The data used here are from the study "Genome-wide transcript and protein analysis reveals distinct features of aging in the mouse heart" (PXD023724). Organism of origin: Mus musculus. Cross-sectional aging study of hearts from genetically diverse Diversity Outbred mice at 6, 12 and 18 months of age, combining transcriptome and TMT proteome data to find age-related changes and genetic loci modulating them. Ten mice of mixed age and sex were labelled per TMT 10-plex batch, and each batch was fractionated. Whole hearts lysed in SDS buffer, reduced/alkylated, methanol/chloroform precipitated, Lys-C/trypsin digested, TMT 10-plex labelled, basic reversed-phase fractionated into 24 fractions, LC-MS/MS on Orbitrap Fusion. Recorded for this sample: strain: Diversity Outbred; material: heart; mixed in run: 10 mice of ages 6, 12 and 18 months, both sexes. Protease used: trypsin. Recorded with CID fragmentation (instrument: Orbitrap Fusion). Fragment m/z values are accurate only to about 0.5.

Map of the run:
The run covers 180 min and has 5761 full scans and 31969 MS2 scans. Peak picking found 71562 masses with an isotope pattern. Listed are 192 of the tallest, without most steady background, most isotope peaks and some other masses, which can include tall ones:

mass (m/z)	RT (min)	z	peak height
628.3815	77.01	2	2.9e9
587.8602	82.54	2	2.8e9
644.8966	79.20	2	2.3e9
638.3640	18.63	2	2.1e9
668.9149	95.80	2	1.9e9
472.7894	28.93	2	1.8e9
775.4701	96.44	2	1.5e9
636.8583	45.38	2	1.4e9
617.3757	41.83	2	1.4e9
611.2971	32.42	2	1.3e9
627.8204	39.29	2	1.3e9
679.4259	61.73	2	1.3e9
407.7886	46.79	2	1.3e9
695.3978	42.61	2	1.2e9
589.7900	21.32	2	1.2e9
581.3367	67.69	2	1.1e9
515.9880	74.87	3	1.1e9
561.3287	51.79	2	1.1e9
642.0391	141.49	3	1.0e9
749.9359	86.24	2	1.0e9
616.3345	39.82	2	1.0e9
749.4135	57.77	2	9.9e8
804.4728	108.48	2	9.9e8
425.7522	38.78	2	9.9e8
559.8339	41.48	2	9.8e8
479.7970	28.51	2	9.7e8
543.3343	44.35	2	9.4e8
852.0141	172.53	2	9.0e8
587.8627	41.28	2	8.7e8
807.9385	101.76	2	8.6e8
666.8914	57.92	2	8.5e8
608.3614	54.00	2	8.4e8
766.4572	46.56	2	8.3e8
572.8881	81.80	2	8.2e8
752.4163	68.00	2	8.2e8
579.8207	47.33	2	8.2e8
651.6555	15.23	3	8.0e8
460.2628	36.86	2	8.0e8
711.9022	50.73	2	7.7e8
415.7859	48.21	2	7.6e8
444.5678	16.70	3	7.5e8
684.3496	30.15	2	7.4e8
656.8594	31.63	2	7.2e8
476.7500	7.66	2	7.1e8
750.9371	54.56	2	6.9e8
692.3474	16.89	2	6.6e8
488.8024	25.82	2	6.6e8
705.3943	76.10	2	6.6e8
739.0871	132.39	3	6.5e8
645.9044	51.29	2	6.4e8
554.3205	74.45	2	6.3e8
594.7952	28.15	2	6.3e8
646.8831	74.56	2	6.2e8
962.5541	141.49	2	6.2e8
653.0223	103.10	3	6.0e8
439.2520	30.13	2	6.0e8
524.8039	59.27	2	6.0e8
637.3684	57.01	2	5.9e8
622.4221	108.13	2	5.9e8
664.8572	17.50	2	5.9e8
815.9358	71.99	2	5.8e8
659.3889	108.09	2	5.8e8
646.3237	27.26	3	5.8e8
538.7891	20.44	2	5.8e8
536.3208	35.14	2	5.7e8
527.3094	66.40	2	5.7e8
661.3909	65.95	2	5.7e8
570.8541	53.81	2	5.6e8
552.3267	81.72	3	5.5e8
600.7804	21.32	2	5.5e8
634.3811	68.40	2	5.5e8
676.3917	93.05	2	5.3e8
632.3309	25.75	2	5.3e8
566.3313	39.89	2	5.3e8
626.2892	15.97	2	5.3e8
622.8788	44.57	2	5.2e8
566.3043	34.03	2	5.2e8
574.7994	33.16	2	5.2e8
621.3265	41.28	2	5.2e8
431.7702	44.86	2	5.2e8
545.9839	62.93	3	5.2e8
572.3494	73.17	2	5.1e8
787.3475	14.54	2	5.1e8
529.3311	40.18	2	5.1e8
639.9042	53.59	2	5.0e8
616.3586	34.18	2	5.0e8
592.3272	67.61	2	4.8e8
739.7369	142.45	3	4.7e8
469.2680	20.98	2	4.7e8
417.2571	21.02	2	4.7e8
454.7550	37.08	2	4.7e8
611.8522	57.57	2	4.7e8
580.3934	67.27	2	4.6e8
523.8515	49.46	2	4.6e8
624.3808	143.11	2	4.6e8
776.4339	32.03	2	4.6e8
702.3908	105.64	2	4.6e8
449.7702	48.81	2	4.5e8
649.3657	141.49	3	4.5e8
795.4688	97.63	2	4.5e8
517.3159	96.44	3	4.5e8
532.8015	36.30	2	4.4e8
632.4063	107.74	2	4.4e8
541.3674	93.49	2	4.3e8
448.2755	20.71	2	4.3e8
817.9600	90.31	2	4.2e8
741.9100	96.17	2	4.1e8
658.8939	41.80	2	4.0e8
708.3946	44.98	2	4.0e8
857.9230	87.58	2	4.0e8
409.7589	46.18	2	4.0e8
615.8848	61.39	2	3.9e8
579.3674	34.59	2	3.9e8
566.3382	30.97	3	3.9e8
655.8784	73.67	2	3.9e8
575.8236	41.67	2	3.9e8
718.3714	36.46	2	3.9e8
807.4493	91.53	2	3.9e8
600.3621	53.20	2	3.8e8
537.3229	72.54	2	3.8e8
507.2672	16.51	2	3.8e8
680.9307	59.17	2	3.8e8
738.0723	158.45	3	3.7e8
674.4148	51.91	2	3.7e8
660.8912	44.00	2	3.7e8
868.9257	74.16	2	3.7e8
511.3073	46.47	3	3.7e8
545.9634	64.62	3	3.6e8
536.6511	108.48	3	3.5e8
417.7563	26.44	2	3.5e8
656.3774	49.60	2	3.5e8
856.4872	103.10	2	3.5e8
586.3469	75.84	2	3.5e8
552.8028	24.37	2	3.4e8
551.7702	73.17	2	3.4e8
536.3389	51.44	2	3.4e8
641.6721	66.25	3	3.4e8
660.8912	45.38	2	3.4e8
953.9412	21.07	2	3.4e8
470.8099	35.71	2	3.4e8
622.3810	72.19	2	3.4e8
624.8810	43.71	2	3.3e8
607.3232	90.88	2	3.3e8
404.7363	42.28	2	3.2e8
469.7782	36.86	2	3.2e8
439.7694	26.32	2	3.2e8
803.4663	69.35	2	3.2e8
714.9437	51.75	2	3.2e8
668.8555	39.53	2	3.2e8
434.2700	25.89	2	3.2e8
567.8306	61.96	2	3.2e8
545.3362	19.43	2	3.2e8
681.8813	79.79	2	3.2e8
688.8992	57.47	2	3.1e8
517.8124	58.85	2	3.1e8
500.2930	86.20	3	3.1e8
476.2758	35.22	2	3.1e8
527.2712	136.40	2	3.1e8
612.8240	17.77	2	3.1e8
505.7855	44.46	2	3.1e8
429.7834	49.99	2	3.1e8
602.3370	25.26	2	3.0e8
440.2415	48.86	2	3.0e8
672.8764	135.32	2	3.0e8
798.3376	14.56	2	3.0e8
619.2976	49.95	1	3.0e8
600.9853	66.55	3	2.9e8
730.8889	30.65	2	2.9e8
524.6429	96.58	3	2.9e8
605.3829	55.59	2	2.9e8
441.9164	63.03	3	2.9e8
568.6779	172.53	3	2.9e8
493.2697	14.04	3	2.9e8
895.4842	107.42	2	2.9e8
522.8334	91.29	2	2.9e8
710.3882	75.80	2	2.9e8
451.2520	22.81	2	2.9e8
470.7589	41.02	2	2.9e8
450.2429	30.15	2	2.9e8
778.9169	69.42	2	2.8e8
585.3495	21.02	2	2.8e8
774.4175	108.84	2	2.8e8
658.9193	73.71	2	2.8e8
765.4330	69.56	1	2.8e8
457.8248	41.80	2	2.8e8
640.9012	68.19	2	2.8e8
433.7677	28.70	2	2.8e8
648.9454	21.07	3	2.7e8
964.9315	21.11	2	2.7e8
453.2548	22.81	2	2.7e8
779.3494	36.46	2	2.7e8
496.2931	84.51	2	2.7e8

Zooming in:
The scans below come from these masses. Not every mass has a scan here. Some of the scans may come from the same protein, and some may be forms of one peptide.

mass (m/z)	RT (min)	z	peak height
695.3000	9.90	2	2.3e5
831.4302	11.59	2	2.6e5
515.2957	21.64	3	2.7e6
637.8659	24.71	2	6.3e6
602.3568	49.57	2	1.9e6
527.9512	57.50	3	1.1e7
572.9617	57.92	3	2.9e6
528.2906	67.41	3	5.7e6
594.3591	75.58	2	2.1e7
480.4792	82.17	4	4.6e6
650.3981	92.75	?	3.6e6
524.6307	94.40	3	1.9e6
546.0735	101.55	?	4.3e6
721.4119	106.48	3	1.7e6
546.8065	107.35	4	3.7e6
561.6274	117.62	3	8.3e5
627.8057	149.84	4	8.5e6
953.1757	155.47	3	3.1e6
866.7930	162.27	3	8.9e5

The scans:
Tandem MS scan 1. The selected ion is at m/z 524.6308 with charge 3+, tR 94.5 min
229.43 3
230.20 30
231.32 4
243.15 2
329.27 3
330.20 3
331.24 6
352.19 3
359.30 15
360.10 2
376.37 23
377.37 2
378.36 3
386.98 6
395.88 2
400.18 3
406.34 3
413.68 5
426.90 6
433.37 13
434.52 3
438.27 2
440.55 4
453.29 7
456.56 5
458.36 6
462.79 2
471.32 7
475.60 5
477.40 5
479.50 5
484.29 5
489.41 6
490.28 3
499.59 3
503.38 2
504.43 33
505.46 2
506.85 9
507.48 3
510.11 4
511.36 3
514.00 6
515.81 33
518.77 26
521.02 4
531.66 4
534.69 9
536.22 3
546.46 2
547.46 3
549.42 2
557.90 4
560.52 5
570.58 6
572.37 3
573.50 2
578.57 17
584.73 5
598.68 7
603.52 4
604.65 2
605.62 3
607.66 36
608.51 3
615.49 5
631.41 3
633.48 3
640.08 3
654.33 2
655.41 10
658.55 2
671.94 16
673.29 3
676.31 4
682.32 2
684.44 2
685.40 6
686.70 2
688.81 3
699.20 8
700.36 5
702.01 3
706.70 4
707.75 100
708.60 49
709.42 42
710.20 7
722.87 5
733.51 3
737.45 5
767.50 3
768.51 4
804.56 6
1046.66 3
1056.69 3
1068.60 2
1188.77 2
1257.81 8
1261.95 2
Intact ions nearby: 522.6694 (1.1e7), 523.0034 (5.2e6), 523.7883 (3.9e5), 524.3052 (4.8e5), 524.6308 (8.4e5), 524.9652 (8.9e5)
Proposed sequence: [TMT6plex]-EVFQALEAGK[TMT6plex] + a sodium ion in place of a proton (+21.982 Da) (site open)
Reliability: high, 90%
Could also be: none
Source protein: Xin actin-binding repeat-containing protein 1 (Xirp1, O70373)
Fragment assignments:
* 607.66 = y9++
* 504.43 = y3
* 518.77 = p-H2O+++
* 376.37 = y1
* 359.30 = b1
* 433.37 = y2
* 655.41 = y4
* 534.69 = b7++
* 804.56 = b5
* 458.36 = b2
* 768.51 = y5
* 557.90 = y8++
* 733.51 = b4
* 434.52 = y2 iso1
* 377.37 = y1 iso1
* 360.10 = b1 iso1
* 505.46 = y3 iso1
* 1068.60 = b7

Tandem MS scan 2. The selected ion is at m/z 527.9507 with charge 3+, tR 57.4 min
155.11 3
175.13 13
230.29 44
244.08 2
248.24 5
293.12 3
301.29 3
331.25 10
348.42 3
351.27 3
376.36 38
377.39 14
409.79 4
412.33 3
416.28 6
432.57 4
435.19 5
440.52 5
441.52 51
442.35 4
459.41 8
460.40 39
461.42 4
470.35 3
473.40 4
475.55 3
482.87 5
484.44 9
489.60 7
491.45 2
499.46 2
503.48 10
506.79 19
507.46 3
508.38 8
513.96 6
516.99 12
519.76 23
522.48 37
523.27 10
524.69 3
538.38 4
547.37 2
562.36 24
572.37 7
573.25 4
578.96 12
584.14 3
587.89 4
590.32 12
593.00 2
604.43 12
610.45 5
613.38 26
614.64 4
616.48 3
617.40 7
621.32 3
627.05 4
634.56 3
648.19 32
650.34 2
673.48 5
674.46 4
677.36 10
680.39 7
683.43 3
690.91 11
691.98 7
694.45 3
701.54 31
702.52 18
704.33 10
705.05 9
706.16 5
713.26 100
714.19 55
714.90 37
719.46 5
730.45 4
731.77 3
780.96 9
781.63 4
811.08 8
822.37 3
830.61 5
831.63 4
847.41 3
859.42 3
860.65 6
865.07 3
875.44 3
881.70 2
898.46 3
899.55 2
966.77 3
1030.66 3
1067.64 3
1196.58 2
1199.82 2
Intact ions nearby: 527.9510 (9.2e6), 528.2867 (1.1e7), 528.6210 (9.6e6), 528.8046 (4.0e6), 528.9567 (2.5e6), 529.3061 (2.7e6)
Proposed sequence: [TMT6plex]-TQLEENISQLR with a sodium ion in place of a proton (+21.982 Da) (unlocalised)
Reliability: high, 90%
Could also be: none
Source protein: MICOS complex subunit Mic26 (Apoo, Q9DCZ4)
Fragment assignments:
* 441.52 = y7++
* 230.29 = b2++
* 648.19 = b9++
* 701.54 = b4
* 562.36 = y9++
* 702.52 = b4 iso1
* 175.13 = y1
* 503.48 = y4
* 704.33 = b10++
* 331.25 = b1
* 459.41 = b2
* 572.37 = b3
* 416.28 = y3
* 730.45 = y6
* 616.48 = y5

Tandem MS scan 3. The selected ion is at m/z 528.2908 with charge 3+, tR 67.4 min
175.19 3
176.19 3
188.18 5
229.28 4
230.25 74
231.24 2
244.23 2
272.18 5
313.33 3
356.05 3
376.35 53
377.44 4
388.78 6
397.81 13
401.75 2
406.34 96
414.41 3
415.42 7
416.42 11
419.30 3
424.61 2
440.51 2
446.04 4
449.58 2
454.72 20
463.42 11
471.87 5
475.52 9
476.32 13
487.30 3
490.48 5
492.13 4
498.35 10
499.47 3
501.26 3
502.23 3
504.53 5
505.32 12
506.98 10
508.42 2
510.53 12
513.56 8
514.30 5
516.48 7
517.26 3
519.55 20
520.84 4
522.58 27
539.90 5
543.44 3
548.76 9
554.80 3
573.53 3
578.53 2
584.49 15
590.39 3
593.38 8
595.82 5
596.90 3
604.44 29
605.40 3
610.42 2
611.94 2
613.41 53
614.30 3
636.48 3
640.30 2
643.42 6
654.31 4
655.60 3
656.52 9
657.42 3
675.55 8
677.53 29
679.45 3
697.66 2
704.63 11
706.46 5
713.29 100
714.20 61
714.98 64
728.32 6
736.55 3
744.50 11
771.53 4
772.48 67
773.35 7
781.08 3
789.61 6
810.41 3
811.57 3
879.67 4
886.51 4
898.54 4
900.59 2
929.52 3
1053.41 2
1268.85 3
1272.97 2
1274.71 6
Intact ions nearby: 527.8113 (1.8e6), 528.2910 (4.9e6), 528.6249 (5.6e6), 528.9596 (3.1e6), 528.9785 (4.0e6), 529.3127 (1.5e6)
Proposed sequence: not identified

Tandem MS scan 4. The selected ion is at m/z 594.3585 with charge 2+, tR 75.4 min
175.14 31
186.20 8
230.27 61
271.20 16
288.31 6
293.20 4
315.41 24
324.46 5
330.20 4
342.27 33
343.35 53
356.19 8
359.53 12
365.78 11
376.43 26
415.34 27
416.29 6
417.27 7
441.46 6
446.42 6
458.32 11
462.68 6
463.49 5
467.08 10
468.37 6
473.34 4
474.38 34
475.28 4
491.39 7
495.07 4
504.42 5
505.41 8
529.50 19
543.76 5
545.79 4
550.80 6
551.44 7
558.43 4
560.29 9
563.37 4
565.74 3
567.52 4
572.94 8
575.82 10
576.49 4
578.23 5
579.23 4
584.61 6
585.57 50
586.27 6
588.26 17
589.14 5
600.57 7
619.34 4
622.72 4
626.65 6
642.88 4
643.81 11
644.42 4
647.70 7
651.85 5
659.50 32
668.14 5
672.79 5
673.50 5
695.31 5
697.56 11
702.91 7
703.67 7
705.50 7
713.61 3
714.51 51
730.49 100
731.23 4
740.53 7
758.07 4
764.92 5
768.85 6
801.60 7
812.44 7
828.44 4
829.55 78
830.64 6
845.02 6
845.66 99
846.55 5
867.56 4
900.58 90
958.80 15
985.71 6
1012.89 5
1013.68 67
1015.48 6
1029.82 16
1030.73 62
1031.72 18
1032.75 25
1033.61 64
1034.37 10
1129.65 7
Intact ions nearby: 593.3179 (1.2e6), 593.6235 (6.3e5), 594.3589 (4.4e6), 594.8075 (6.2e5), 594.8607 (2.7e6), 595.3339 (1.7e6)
Proposed sequence: [TMT6plex]-LMNAAVALR
Reliability: very high, 99%
Could also be: none
Source protein: L-threonine aldolase (Tha1, Q6XPS7)
Fragment assignments:
* 730.49 = b5
* 845.66 = y8
* 900.58 = b7
* 829.55 = b6
* 1013.68 = b8
* 343.35 = b1
* 714.51 = y7
* 585.57 = p-H2O++
* 474.38 = b2
* 342.27 = y3-NH3
* 659.50 = b4
* 175.14 = y1
* 315.41 = a1
* 529.50 = y5
* 271.20 = y2-NH3
* 697.56 = y7-NH3
* 458.32 = y4
* 560.29 = a3
* 812.44 = b6-NH3
* 801.60 = a6
* 446.42 = a2
* 985.71 = a8
* 288.31 = y2
* 830.64 = b6 iso1
* 846.55 = y8 iso1
* 475.28 = b2 iso1

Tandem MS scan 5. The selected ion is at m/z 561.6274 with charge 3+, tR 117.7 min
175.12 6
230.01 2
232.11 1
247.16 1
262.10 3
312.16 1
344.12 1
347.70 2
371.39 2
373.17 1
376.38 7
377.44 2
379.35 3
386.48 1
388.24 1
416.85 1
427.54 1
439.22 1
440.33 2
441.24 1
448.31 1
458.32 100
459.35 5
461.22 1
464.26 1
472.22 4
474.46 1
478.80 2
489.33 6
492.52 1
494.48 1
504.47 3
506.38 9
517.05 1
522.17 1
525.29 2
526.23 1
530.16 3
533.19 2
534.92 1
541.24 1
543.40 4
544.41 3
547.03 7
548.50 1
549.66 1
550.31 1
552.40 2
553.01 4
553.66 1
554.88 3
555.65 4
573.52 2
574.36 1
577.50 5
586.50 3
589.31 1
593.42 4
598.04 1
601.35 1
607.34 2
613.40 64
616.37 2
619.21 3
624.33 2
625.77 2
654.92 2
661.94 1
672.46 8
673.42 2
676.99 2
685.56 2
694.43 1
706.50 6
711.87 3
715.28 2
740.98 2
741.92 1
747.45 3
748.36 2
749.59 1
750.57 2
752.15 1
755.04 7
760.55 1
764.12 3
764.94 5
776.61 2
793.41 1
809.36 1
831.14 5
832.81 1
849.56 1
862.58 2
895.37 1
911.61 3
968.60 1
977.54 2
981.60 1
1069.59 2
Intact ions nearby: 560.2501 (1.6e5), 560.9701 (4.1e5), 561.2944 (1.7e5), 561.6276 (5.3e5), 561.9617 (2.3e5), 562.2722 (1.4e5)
Proposed sequence: [TMT6plex]-TYVLPADVDPWR with a sodium ion in place of a proton (+21.982 Da); the site is not settled
Reliability: high, 90%
Could also be: none
Source protein: Heat shock protein beta-2 (Hspb2, Q99PR8)
Fragment assignments:
* 458.32 = y3
* 613.40 = b9++
* 506.38 = b7++
* 672.46 = y5
* 755.04 = b11++
* 489.33 = y8++
* 706.50 = b4
* 175.12 = y1
* 459.35 = y3 iso1
* 593.42 = b3
* 440.33 = y3-H2O
* 673.42 = y5 iso1

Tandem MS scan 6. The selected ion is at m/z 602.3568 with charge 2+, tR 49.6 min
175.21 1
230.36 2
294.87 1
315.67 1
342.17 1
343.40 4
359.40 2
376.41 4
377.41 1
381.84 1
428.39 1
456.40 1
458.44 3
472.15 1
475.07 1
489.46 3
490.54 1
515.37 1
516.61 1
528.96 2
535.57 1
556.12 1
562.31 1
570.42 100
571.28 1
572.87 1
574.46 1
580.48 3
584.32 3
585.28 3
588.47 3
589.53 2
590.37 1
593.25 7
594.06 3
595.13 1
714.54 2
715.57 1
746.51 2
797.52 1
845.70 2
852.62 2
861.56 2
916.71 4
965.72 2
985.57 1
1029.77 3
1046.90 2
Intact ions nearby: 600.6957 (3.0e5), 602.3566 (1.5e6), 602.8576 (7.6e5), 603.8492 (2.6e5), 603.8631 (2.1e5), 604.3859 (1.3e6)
Relative to scan 4, the neutral mass is about 16.00 Da heavier. The peaks in common include scan 4's b1 and y4. Moved by the same mass: that scan's b5 to 746.51, b7 to 916.71, b8 to 1029.77, y8 to 861.56.
Proposed sequence: [TMT6plex]-LM[Oxidation]NAAVALR
Reliability: very high, 99%
Could also be: none
Source protein: L-threonine aldolase (Tha1, Q6XPS7)
Fragment assignments:
* 343.40 = b1
* 916.71 = b7
* 1029.77 = b8
* 458.44 = y4
* 746.51 = b5
* 861.56 = y8

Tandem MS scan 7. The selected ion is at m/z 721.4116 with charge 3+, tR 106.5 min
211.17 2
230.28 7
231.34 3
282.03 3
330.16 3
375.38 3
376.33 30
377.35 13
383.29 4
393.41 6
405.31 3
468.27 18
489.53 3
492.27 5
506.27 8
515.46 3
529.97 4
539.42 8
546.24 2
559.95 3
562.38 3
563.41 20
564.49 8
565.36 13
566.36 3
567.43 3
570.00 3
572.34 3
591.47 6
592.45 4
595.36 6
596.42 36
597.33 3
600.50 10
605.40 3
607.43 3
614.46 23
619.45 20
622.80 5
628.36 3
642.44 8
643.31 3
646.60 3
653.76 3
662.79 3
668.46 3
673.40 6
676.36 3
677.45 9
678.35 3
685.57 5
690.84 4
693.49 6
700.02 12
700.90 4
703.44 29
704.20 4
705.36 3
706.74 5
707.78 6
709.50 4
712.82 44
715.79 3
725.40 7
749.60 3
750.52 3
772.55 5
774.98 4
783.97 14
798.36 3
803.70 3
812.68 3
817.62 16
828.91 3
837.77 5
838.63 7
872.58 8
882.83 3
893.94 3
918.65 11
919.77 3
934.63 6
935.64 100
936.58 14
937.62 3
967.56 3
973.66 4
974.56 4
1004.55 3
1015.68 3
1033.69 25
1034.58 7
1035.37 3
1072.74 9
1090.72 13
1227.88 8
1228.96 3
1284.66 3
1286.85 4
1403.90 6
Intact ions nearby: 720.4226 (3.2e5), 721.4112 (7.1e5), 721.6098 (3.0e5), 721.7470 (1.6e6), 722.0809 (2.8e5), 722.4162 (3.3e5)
Proposed sequence: [TMT6plex]-YLIVVTDGHPLEGYK[TMT6plex]
Reliability: very high, 99%
Could also be: none
Source protein: Collagen alpha-1(VI) chain (Col6a1, Q04857)
Fragment assignments:
* 935.64 = y6
* 596.42 = y3
* 376.33 = y1
* 1033.69 = b7
* 614.46 = b9++
* 619.45 = b3
* 468.27 = y6++
* 817.62 = b5
* 936.58 = y6 iso1
* 783.97 = b12++
* 1090.72 = b8
* 565.36 = y8++
* 918.65 = b6
* 1072.74 = y7 or b8-H2O
* 506.27 = b2
* 539.42 = y2
* 838.63 = y5
* 725.40 = y4
* 1034.58 = b7 iso1
* 393.41 = b1
* 591.47 = a3
* 673.40 = y10++
* 772.55 = y12++
* 597.33 = y3 iso1
* 919.77 = b6 iso1
* 1015.68 = b7-H2O

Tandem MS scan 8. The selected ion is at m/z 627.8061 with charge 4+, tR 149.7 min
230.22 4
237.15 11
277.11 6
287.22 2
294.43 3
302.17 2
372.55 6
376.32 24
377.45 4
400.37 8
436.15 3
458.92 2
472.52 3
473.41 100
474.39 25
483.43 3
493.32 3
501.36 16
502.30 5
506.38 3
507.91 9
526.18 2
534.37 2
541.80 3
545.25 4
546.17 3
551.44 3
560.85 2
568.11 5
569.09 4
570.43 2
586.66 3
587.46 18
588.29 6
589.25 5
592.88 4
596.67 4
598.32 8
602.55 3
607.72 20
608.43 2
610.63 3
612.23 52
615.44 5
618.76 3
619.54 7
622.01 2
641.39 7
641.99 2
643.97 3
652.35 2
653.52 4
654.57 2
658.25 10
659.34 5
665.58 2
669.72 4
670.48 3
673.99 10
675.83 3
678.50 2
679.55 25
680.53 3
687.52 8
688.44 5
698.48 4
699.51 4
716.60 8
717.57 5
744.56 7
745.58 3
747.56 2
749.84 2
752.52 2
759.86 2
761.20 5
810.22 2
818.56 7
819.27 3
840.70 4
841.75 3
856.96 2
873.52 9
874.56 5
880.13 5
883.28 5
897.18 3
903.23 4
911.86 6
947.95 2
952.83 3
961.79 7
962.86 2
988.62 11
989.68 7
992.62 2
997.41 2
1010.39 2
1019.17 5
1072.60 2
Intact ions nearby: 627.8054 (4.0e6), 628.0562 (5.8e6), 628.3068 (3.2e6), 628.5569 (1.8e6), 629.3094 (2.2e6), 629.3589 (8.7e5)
Proposed sequence: [TMT6plex]-GITWGEDTLM[Oxidation]EYLENPK[TMT6plex] with a calcium ion in place of two protons (+37.947 Da); the site is not settled
Reliability: high, 90%
Could also be: none
Source protein: Cytochrome c, somatic (Cycs, P62897)
Fragment assignments:
* 473.41 = y2
* 474.39 = y2 iso1
* 376.32 = y1
* 587.46 = y3
* 501.36 = b3
* 237.15 = y2++
* 988.62 = b7
* 873.52 = b6
* 687.52 = b4
* 400.37 = b2
* 716.60 = y4
* 744.56 = b5
* 989.68 = b7 iso1
* 588.29 = y3 iso1
* 502.30 = b3 iso1
* 874.56 = b6 iso1
* 717.57 = y4 iso1
* 698.48 = y4-H2O
* 377.45 = y1 iso1
* 483.43 = b3-H2O
* 745.58 = b5 iso1
* 287.22 = b1
* 992.62 = y6

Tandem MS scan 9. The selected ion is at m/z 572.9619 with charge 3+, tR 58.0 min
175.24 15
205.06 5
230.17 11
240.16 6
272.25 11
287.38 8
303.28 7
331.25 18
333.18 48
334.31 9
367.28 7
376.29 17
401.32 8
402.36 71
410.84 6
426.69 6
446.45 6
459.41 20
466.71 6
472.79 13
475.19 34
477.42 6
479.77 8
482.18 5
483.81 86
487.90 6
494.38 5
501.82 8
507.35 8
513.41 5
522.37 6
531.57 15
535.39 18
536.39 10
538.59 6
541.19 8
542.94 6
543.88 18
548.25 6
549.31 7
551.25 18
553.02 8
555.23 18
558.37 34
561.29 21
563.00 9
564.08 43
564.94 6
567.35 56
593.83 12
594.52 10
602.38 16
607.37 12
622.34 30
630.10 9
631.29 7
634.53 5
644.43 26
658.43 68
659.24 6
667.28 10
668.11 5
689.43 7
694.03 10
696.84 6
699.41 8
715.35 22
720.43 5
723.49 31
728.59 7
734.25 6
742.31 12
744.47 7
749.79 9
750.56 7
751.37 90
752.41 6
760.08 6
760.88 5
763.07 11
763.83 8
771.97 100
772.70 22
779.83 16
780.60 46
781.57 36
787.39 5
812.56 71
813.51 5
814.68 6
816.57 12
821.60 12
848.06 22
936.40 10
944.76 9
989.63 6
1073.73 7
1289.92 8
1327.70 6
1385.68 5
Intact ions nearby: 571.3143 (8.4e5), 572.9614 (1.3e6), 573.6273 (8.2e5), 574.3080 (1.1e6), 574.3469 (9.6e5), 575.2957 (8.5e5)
Proposed sequence: [TMT6plex]-TQYEQTLAELNR, carrying a sodium ion in place of a proton (+21.982 Da) at an undetermined site
Reliability: high, 90%
Could also be: none
Source protein: Protein kinase C and casein kinase II substrate protein 3 (Pacsin3, Q99JB8)
Fragment assignments:
* 771.97 = b11++
* 402.36 = y3
* 658.43 = b9++
* 567.35 = p-H2O+++
* 558.37 = b7++
* 622.34 = b3
* 715.35 = y6
* 459.41 = b2
* 331.25 = b1
* 602.38 = y5
* 175.24 = y1
* 472.79 = y8++
* 593.83 = b8++
* 816.57 = y7
* 763.07 = b11-H2O++
* 272.25 = y2-NH3
* 694.03 = y11++
* 630.10 = y10++
* 944.76 = y8
* 501.82 = b6++
* 549.31 = b7-H2O++
* 303.28 = a1
* 548.25 = y9++

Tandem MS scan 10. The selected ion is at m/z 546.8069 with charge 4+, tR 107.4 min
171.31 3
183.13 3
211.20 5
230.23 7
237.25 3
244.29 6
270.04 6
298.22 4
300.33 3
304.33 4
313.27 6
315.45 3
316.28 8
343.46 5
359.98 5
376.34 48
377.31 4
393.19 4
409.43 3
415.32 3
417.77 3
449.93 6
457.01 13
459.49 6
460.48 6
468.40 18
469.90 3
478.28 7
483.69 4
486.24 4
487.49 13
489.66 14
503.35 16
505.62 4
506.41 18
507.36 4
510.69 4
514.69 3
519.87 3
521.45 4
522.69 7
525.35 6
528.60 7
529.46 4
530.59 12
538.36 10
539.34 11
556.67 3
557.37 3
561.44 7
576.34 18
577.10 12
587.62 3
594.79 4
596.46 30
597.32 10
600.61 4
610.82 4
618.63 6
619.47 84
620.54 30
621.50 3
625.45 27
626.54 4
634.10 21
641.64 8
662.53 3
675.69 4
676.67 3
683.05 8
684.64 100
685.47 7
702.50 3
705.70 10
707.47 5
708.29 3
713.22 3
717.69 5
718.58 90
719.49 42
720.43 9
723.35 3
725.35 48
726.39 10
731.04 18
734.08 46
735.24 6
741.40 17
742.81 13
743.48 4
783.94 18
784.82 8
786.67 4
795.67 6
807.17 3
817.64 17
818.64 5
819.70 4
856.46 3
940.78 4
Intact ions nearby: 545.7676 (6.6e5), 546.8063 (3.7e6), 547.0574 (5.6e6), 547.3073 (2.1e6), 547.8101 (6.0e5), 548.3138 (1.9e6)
Proposed sequence: unassigned

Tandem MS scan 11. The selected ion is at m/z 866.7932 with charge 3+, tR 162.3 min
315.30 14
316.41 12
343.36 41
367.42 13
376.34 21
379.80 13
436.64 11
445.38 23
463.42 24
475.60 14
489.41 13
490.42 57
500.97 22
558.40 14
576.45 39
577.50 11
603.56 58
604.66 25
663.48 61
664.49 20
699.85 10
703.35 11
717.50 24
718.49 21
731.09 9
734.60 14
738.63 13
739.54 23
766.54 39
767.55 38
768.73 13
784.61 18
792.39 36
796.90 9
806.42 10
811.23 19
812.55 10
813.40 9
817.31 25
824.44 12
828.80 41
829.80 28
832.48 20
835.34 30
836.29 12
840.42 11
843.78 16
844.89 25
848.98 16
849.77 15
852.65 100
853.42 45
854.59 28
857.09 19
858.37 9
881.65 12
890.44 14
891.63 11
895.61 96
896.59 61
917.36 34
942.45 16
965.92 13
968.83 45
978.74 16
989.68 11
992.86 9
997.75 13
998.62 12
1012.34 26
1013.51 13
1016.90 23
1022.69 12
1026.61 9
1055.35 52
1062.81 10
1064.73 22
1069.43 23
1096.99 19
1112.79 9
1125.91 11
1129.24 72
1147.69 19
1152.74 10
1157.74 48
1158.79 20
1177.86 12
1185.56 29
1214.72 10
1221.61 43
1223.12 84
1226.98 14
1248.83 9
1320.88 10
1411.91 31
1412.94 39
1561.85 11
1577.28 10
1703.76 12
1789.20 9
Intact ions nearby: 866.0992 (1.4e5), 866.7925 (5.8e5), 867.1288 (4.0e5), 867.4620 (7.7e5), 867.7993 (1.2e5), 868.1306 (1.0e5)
Proposed sequence: [TMT6plex]-LFLYEPAGTETFSVESISK[TMT6plex] + a sodium ion in place of a proton (+21.982 Da) (site open)
Reliability: high, 90%
Could also be: none
Source protein: N-acyl-aromatic-L-amino acid amidohydrolase (carboxylate-forming) (Acy3, Q91XE4)
Fragment assignments:
* 852.65 = y14++
* 895.61 = b5
* 663.48 = y4
* 896.59 = b5 iso1
* 603.56 = b3
* 490.42 = b2
* 1055.35 = y17++
* 968.83 = b15++
* 1221.61 = b9
* 343.36 = b1
* 766.54 = b4
* 576.45 = y3
* 792.39 = y5
* 917.36 = y15++
* 1012.34 = b16++
* 604.66 = b3 iso1
* 463.42 = y2
* 445.38 = y2-H2O
* 376.34 = y1
* 664.49 = y4 iso1
* 811.23 = b12++
* 978.74 = y7
* 558.40 = y3-H2O
* 315.30 = a1
* 989.68 = y16-H2O++
* 577.50 = y3 iso1
* 891.63 = y6
* 731.09 = y11-H2O++

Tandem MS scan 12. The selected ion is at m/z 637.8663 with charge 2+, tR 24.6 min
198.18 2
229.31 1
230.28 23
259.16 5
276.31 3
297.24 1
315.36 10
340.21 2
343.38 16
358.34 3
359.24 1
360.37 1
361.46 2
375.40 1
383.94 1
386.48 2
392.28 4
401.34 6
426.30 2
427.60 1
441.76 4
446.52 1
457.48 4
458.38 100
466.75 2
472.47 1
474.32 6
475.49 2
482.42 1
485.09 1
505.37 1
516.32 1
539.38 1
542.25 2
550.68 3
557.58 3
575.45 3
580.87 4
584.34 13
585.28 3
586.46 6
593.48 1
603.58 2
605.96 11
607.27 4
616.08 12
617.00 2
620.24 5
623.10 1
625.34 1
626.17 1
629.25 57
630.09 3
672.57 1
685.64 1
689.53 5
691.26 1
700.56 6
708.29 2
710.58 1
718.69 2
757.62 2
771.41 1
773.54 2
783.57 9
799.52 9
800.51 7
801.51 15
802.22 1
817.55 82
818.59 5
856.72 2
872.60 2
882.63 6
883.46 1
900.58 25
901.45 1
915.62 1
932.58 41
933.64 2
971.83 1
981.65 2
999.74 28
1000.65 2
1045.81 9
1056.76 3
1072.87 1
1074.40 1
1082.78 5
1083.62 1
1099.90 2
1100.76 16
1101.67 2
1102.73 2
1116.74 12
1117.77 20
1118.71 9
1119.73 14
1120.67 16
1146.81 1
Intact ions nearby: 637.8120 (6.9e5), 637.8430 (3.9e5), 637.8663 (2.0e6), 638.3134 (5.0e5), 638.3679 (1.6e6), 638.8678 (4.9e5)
Proposed sequence: [TMT6plex]-IDQNTVVTR
Reliability: very high, 99%
Could also be: none
Source protein: Microtubule-associated tumor suppressor candidate 2 homolog (Mtus2, Q3UHD3)
Fragment assignments:
* 458.38 = b2
* 817.55 = y7
* 629.25 = p-H2O++
* 932.58 = y8
* 999.74 = b7
* 900.58 = b6
* 1100.76 = b8
* 343.38 = b1
* 801.51 = b5
* 315.36 = a1
* 799.52 = y7-H2O
* 783.57 = b5-H2O
* 474.32 = y4
* 700.56 = b4
* 586.46 = b3
* 882.63 = b6-H2O
* 689.53 = y6
* 818.59 = y7 iso1
* 259.16 = y2-NH3
* 1082.78 = b8-H2O
* 557.58 = y5-H2O
* 358.34 = y3-NH3
* 276.31 = y2
* 575.45 = y5
* 872.60 = a6
* 773.54 = a5
* 1101.67 = b8 iso1
* 933.64 = y8 iso1
* 475.49 = y4 iso1
* 1000.65 = b7 iso1
* 901.45 = b6 iso1
* 359.24 = y3-NH3 iso1

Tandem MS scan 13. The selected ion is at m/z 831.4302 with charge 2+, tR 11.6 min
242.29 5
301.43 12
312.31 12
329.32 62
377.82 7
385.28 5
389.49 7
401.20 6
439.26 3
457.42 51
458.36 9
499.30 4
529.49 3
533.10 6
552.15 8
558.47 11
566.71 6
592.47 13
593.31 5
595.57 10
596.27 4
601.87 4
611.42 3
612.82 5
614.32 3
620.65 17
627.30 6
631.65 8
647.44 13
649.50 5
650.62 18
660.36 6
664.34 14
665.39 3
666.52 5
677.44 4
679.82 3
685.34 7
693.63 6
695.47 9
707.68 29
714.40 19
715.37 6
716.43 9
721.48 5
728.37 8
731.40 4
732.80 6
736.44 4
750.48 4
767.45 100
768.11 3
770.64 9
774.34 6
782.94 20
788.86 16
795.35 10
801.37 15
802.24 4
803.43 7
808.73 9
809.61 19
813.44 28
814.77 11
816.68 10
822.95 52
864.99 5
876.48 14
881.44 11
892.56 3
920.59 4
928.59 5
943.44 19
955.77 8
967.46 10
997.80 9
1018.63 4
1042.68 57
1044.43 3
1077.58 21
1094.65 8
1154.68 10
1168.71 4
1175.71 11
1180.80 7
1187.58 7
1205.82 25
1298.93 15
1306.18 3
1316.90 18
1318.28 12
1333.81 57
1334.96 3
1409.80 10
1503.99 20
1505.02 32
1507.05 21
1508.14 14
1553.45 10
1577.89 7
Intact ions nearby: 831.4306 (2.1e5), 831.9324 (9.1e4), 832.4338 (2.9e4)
Proposed sequence: [TMT6plex]-VQYSGQGQQQPGR
Reliability: very high, 98%
Could also be: none
Source protein: Collagen alpha-1(VI) chain (Col6a1, Q04857)
Fragment assignments:
* 329.32 = y3
* 1042.68 = y10
* 1333.81 = y12
* 457.42 = y4 or b2
* 707.68 = b4
* 1205.82 = y11 or b9
* 1077.58 = b8
* 620.65 = b3
* 592.47 = a3
* 312.31 = y3-NH3
* 301.43 = a1
* 695.47 = y6-H2O
* 770.64 = y7
* 955.77 = y9
* 1334.96 = y12 iso1
* 892.56 = b6

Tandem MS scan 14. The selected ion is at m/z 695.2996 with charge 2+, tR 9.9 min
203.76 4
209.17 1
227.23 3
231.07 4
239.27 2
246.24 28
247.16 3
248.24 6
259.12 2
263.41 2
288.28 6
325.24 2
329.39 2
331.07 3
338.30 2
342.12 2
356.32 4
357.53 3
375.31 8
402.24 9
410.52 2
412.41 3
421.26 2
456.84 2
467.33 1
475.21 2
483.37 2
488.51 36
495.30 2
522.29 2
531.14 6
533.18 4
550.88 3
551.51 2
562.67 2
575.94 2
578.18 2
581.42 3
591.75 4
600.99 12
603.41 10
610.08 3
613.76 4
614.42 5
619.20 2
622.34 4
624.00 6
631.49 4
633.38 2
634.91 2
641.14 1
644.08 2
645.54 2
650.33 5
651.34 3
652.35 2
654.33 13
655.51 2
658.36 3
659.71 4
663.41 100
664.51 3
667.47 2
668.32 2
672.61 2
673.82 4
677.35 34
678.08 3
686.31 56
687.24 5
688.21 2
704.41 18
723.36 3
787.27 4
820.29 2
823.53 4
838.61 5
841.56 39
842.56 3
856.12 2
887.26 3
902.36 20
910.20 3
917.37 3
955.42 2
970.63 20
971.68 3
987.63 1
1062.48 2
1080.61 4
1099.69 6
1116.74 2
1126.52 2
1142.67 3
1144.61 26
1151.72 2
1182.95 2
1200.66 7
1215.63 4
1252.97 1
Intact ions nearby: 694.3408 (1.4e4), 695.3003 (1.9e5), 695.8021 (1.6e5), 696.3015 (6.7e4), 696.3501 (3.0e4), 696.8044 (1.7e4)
Proposed sequence: [Acetyl]-M[Oxidation]TEEHTDLEAR
Reliability: very high, 99%
Could also be: none
Source protein: Caveolin-3 (Cav3, P51637)
Fragment assignments:
* 841.56 = y7
* 488.51 = y4
* 246.24 = y2
* 1144.61 = b9
* 902.36 = b7
* 970.63 = y8
* 704.41 = y6
* 600.99 = y10++
* 603.41 = y5
* 402.24 = b3-H2O
* 375.31 = y3
* 1200.66 = y10
* 1099.69 = y9
* 1215.63 = b10
* 823.53 = y7-H2O
* 658.36 = a5
* 842.56 = y7 iso1
* 971.68 = y8 iso1
* 668.32 = b5-H2O
* 1126.52 = b9-H2O

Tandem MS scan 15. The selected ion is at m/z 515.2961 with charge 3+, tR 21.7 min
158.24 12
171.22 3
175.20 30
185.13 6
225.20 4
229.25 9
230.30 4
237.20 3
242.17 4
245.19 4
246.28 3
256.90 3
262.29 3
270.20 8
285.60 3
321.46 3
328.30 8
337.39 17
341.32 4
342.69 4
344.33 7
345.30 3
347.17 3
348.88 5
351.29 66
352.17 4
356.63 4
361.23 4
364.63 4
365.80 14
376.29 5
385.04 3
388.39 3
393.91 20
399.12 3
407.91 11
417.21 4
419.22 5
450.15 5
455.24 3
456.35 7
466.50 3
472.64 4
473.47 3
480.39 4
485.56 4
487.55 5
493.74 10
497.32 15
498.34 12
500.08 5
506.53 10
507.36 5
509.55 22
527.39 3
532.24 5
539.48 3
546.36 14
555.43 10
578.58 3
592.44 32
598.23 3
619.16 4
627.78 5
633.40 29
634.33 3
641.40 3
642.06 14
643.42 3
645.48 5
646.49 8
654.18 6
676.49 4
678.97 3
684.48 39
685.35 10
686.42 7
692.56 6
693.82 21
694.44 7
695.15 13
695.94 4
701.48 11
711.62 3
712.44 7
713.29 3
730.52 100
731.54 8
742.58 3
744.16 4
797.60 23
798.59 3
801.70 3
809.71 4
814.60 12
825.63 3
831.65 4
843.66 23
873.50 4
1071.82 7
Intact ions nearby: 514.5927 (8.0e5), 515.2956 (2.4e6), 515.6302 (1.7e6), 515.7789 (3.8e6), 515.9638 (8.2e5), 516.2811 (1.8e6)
Proposed sequence: [TMT6plex]-SRVEIPSGQVSR
Reliability: very high, 99%
Could also be: none
Source protein: Xin actin-binding repeat-containing protein 1 (Xirp1, O70373)
Fragment assignments:
* 730.52 = y7
* 351.29 = b4++
* 684.48 = b4-NH3
* 592.44 = b9++
* 175.20 = y1
* 633.40 = y6
* 843.66 = y8
* 797.60 = b5-NH3
* 509.55 = p-H2O+++
* 642.06 = b10++
* 365.80 = y7++
* 546.36 = y5
* 814.60 = b5
* 407.91 = b5++
* 701.48 = b4
* 685.35 = b4-NH3 iso1
* 555.43 = b3-NH3
* 731.54 = y7 iso1
* 361.23 = y3
* 634.33 = y6 iso1
* 262.29 = y2
* 798.59 = b5-NH3 iso1

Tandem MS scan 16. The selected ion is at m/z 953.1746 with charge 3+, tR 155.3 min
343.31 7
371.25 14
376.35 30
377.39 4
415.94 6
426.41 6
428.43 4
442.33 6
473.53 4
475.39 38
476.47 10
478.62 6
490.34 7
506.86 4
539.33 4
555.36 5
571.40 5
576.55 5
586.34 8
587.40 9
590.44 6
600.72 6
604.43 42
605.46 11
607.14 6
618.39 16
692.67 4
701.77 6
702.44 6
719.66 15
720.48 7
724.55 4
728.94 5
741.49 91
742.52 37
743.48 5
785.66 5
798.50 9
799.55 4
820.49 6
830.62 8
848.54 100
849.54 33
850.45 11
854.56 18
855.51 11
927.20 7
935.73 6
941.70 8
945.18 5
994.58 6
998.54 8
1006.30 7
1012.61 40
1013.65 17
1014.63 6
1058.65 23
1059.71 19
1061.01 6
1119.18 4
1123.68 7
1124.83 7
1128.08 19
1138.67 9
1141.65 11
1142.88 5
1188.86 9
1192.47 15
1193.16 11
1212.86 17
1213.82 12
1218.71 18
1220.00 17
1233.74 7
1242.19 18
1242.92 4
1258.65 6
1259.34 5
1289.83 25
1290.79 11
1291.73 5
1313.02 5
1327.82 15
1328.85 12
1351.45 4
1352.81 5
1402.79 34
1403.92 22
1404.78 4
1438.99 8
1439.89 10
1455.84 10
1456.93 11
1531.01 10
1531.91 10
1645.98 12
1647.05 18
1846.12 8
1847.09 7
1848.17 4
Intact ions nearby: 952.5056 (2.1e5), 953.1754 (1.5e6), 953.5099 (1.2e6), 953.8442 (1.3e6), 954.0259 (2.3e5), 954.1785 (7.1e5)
Proposed sequence: [TMT6plex]-LFQTEPLC[Carbamidomethyl]AIQDAEGTIHEVK[TMT6plex]
Reliability: very high, 99%
Could also be: none
Source protein: Xin actin-binding repeat-containing protein 1 (Xirp1, O70373)
Fragment assignments:
* 848.54 = b5
* 741.49 = y4
* 604.43 = y3
* 1012.61 = y7
* 475.39 = y2
* 742.52 = y4 iso1
* 1402.79 = b10
* 849.54 = b5 iso1
* 376.35 = y1
* 1289.83 = b9
* 1058.65 = b7
* 1403.92 = b10 iso1
* 1059.71 = b7 iso1
* 854.56 = y5
* 1218.71 = b8
* 1212.86 = y9
* 1013.65 = y7 iso1
* 618.39 = b3
* 719.66 = y11-H2O++ or b4
* 1327.82 = y10
* 1192.47 = b19++
* 371.25 = y4++
* 1213.82 = y9 iso1
* 1645.98 = b12
* 1328.85 = y10 iso1
* 1141.65 = y8
* 605.46 = y3 iso1
* 1456.93 = y11 iso1
* 1290.79 = b9 iso1
* 855.51 = y5 iso1
* 476.47 = y2 iso1
* 1455.84 = y11
* 587.40 = y3-NH3
* 586.34 = y3-H2O
* 490.34 = b2
* 343.31 = b1
* 1123.68 = y8-H2O
* 590.44 = a3
* 571.40 = y8++
* 506.86 = y7++
* 377.39 = y1 iso1
* 724.55 = y4-NH3

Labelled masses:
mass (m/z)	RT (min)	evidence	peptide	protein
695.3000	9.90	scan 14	[Acetyl]-M[Oxidation]TEEHTDLEAR	Cav3
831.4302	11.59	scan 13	[TMT6plex]-VQYSGQGQQQPGR	Col6a1
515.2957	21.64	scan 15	[TMT6plex]-SRVEIPSGQVSR	Xirp1
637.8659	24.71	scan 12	[TMT6plex]-IDQNTVVTR	Mtus2
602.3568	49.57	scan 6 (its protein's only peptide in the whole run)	[TMT6plex]-LM[Oxidation]NAAVALR	Tha1 (rests on one peptide)
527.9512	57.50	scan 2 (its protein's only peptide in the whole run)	[TMT6plex]-TQLEENISQLR, carrying a sodium ion in place of a proton (+21.982 Da) at an undetermined site	Apoo (rests on one peptide)
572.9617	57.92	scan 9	[TMT6plex]-TQYEQTLAELNR with a sodium ion in place of a proton (+21.982 Da); the site is not settled	Pacsin3
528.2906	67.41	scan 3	unknown	-
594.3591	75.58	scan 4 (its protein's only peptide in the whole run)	[TMT6plex]-LMNAAVALR	Tha1 (rests on one peptide)
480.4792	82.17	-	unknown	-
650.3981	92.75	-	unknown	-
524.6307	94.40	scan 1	[TMT6plex]-EVFQALEAGK[TMT6plex] and a sodium ion in place of a proton (+21.982 Da), position not fixed by the fragments	Xirp1
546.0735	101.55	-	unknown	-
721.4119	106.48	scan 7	[TMT6plex]-YLIVVTDGHPLEGYK[TMT6plex]	Col6a1
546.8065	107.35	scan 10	unknown	-
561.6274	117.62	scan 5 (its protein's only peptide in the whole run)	[TMT6plex]-TYVLPADVDPWR with a sodium ion in place of a proton (+21.982 Da) (unlocalised)	Hspb2 (rests on one peptide)
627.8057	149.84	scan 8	[TMT6plex]-GITWGEDTLM[Oxidation]EYLENPK[TMT6plex] + a calcium ion in place of two protons (+37.947 Da) (site open)	Cycs
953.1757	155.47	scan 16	[TMT6plex]-LFQTEPLC[Carbamidomethyl]AIQDAEGTIHEVK[TMT6plex]	Xirp1
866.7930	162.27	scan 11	[TMT6plex]-LFLYEPAGTETFSVESISK[TMT6plex] and a sodium ion in place of a proton (+21.982 Da), position not fixed by the fragments	Acy3

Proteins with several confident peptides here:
- Scans 1, 15 and 16: 3 peptides of Xin actin-binding repeat-containing protein 1 (Xirp1, O70373). These scans cover residues 234-254, 688-699 and 702-711 of its 1129 residues.
- Scans 7 and 13: 2 peptides of Collagen alpha-1(VI) chain (Col6a1, Q04857). These scans cover residues 151-165 and 873-885 of its 1025 residues.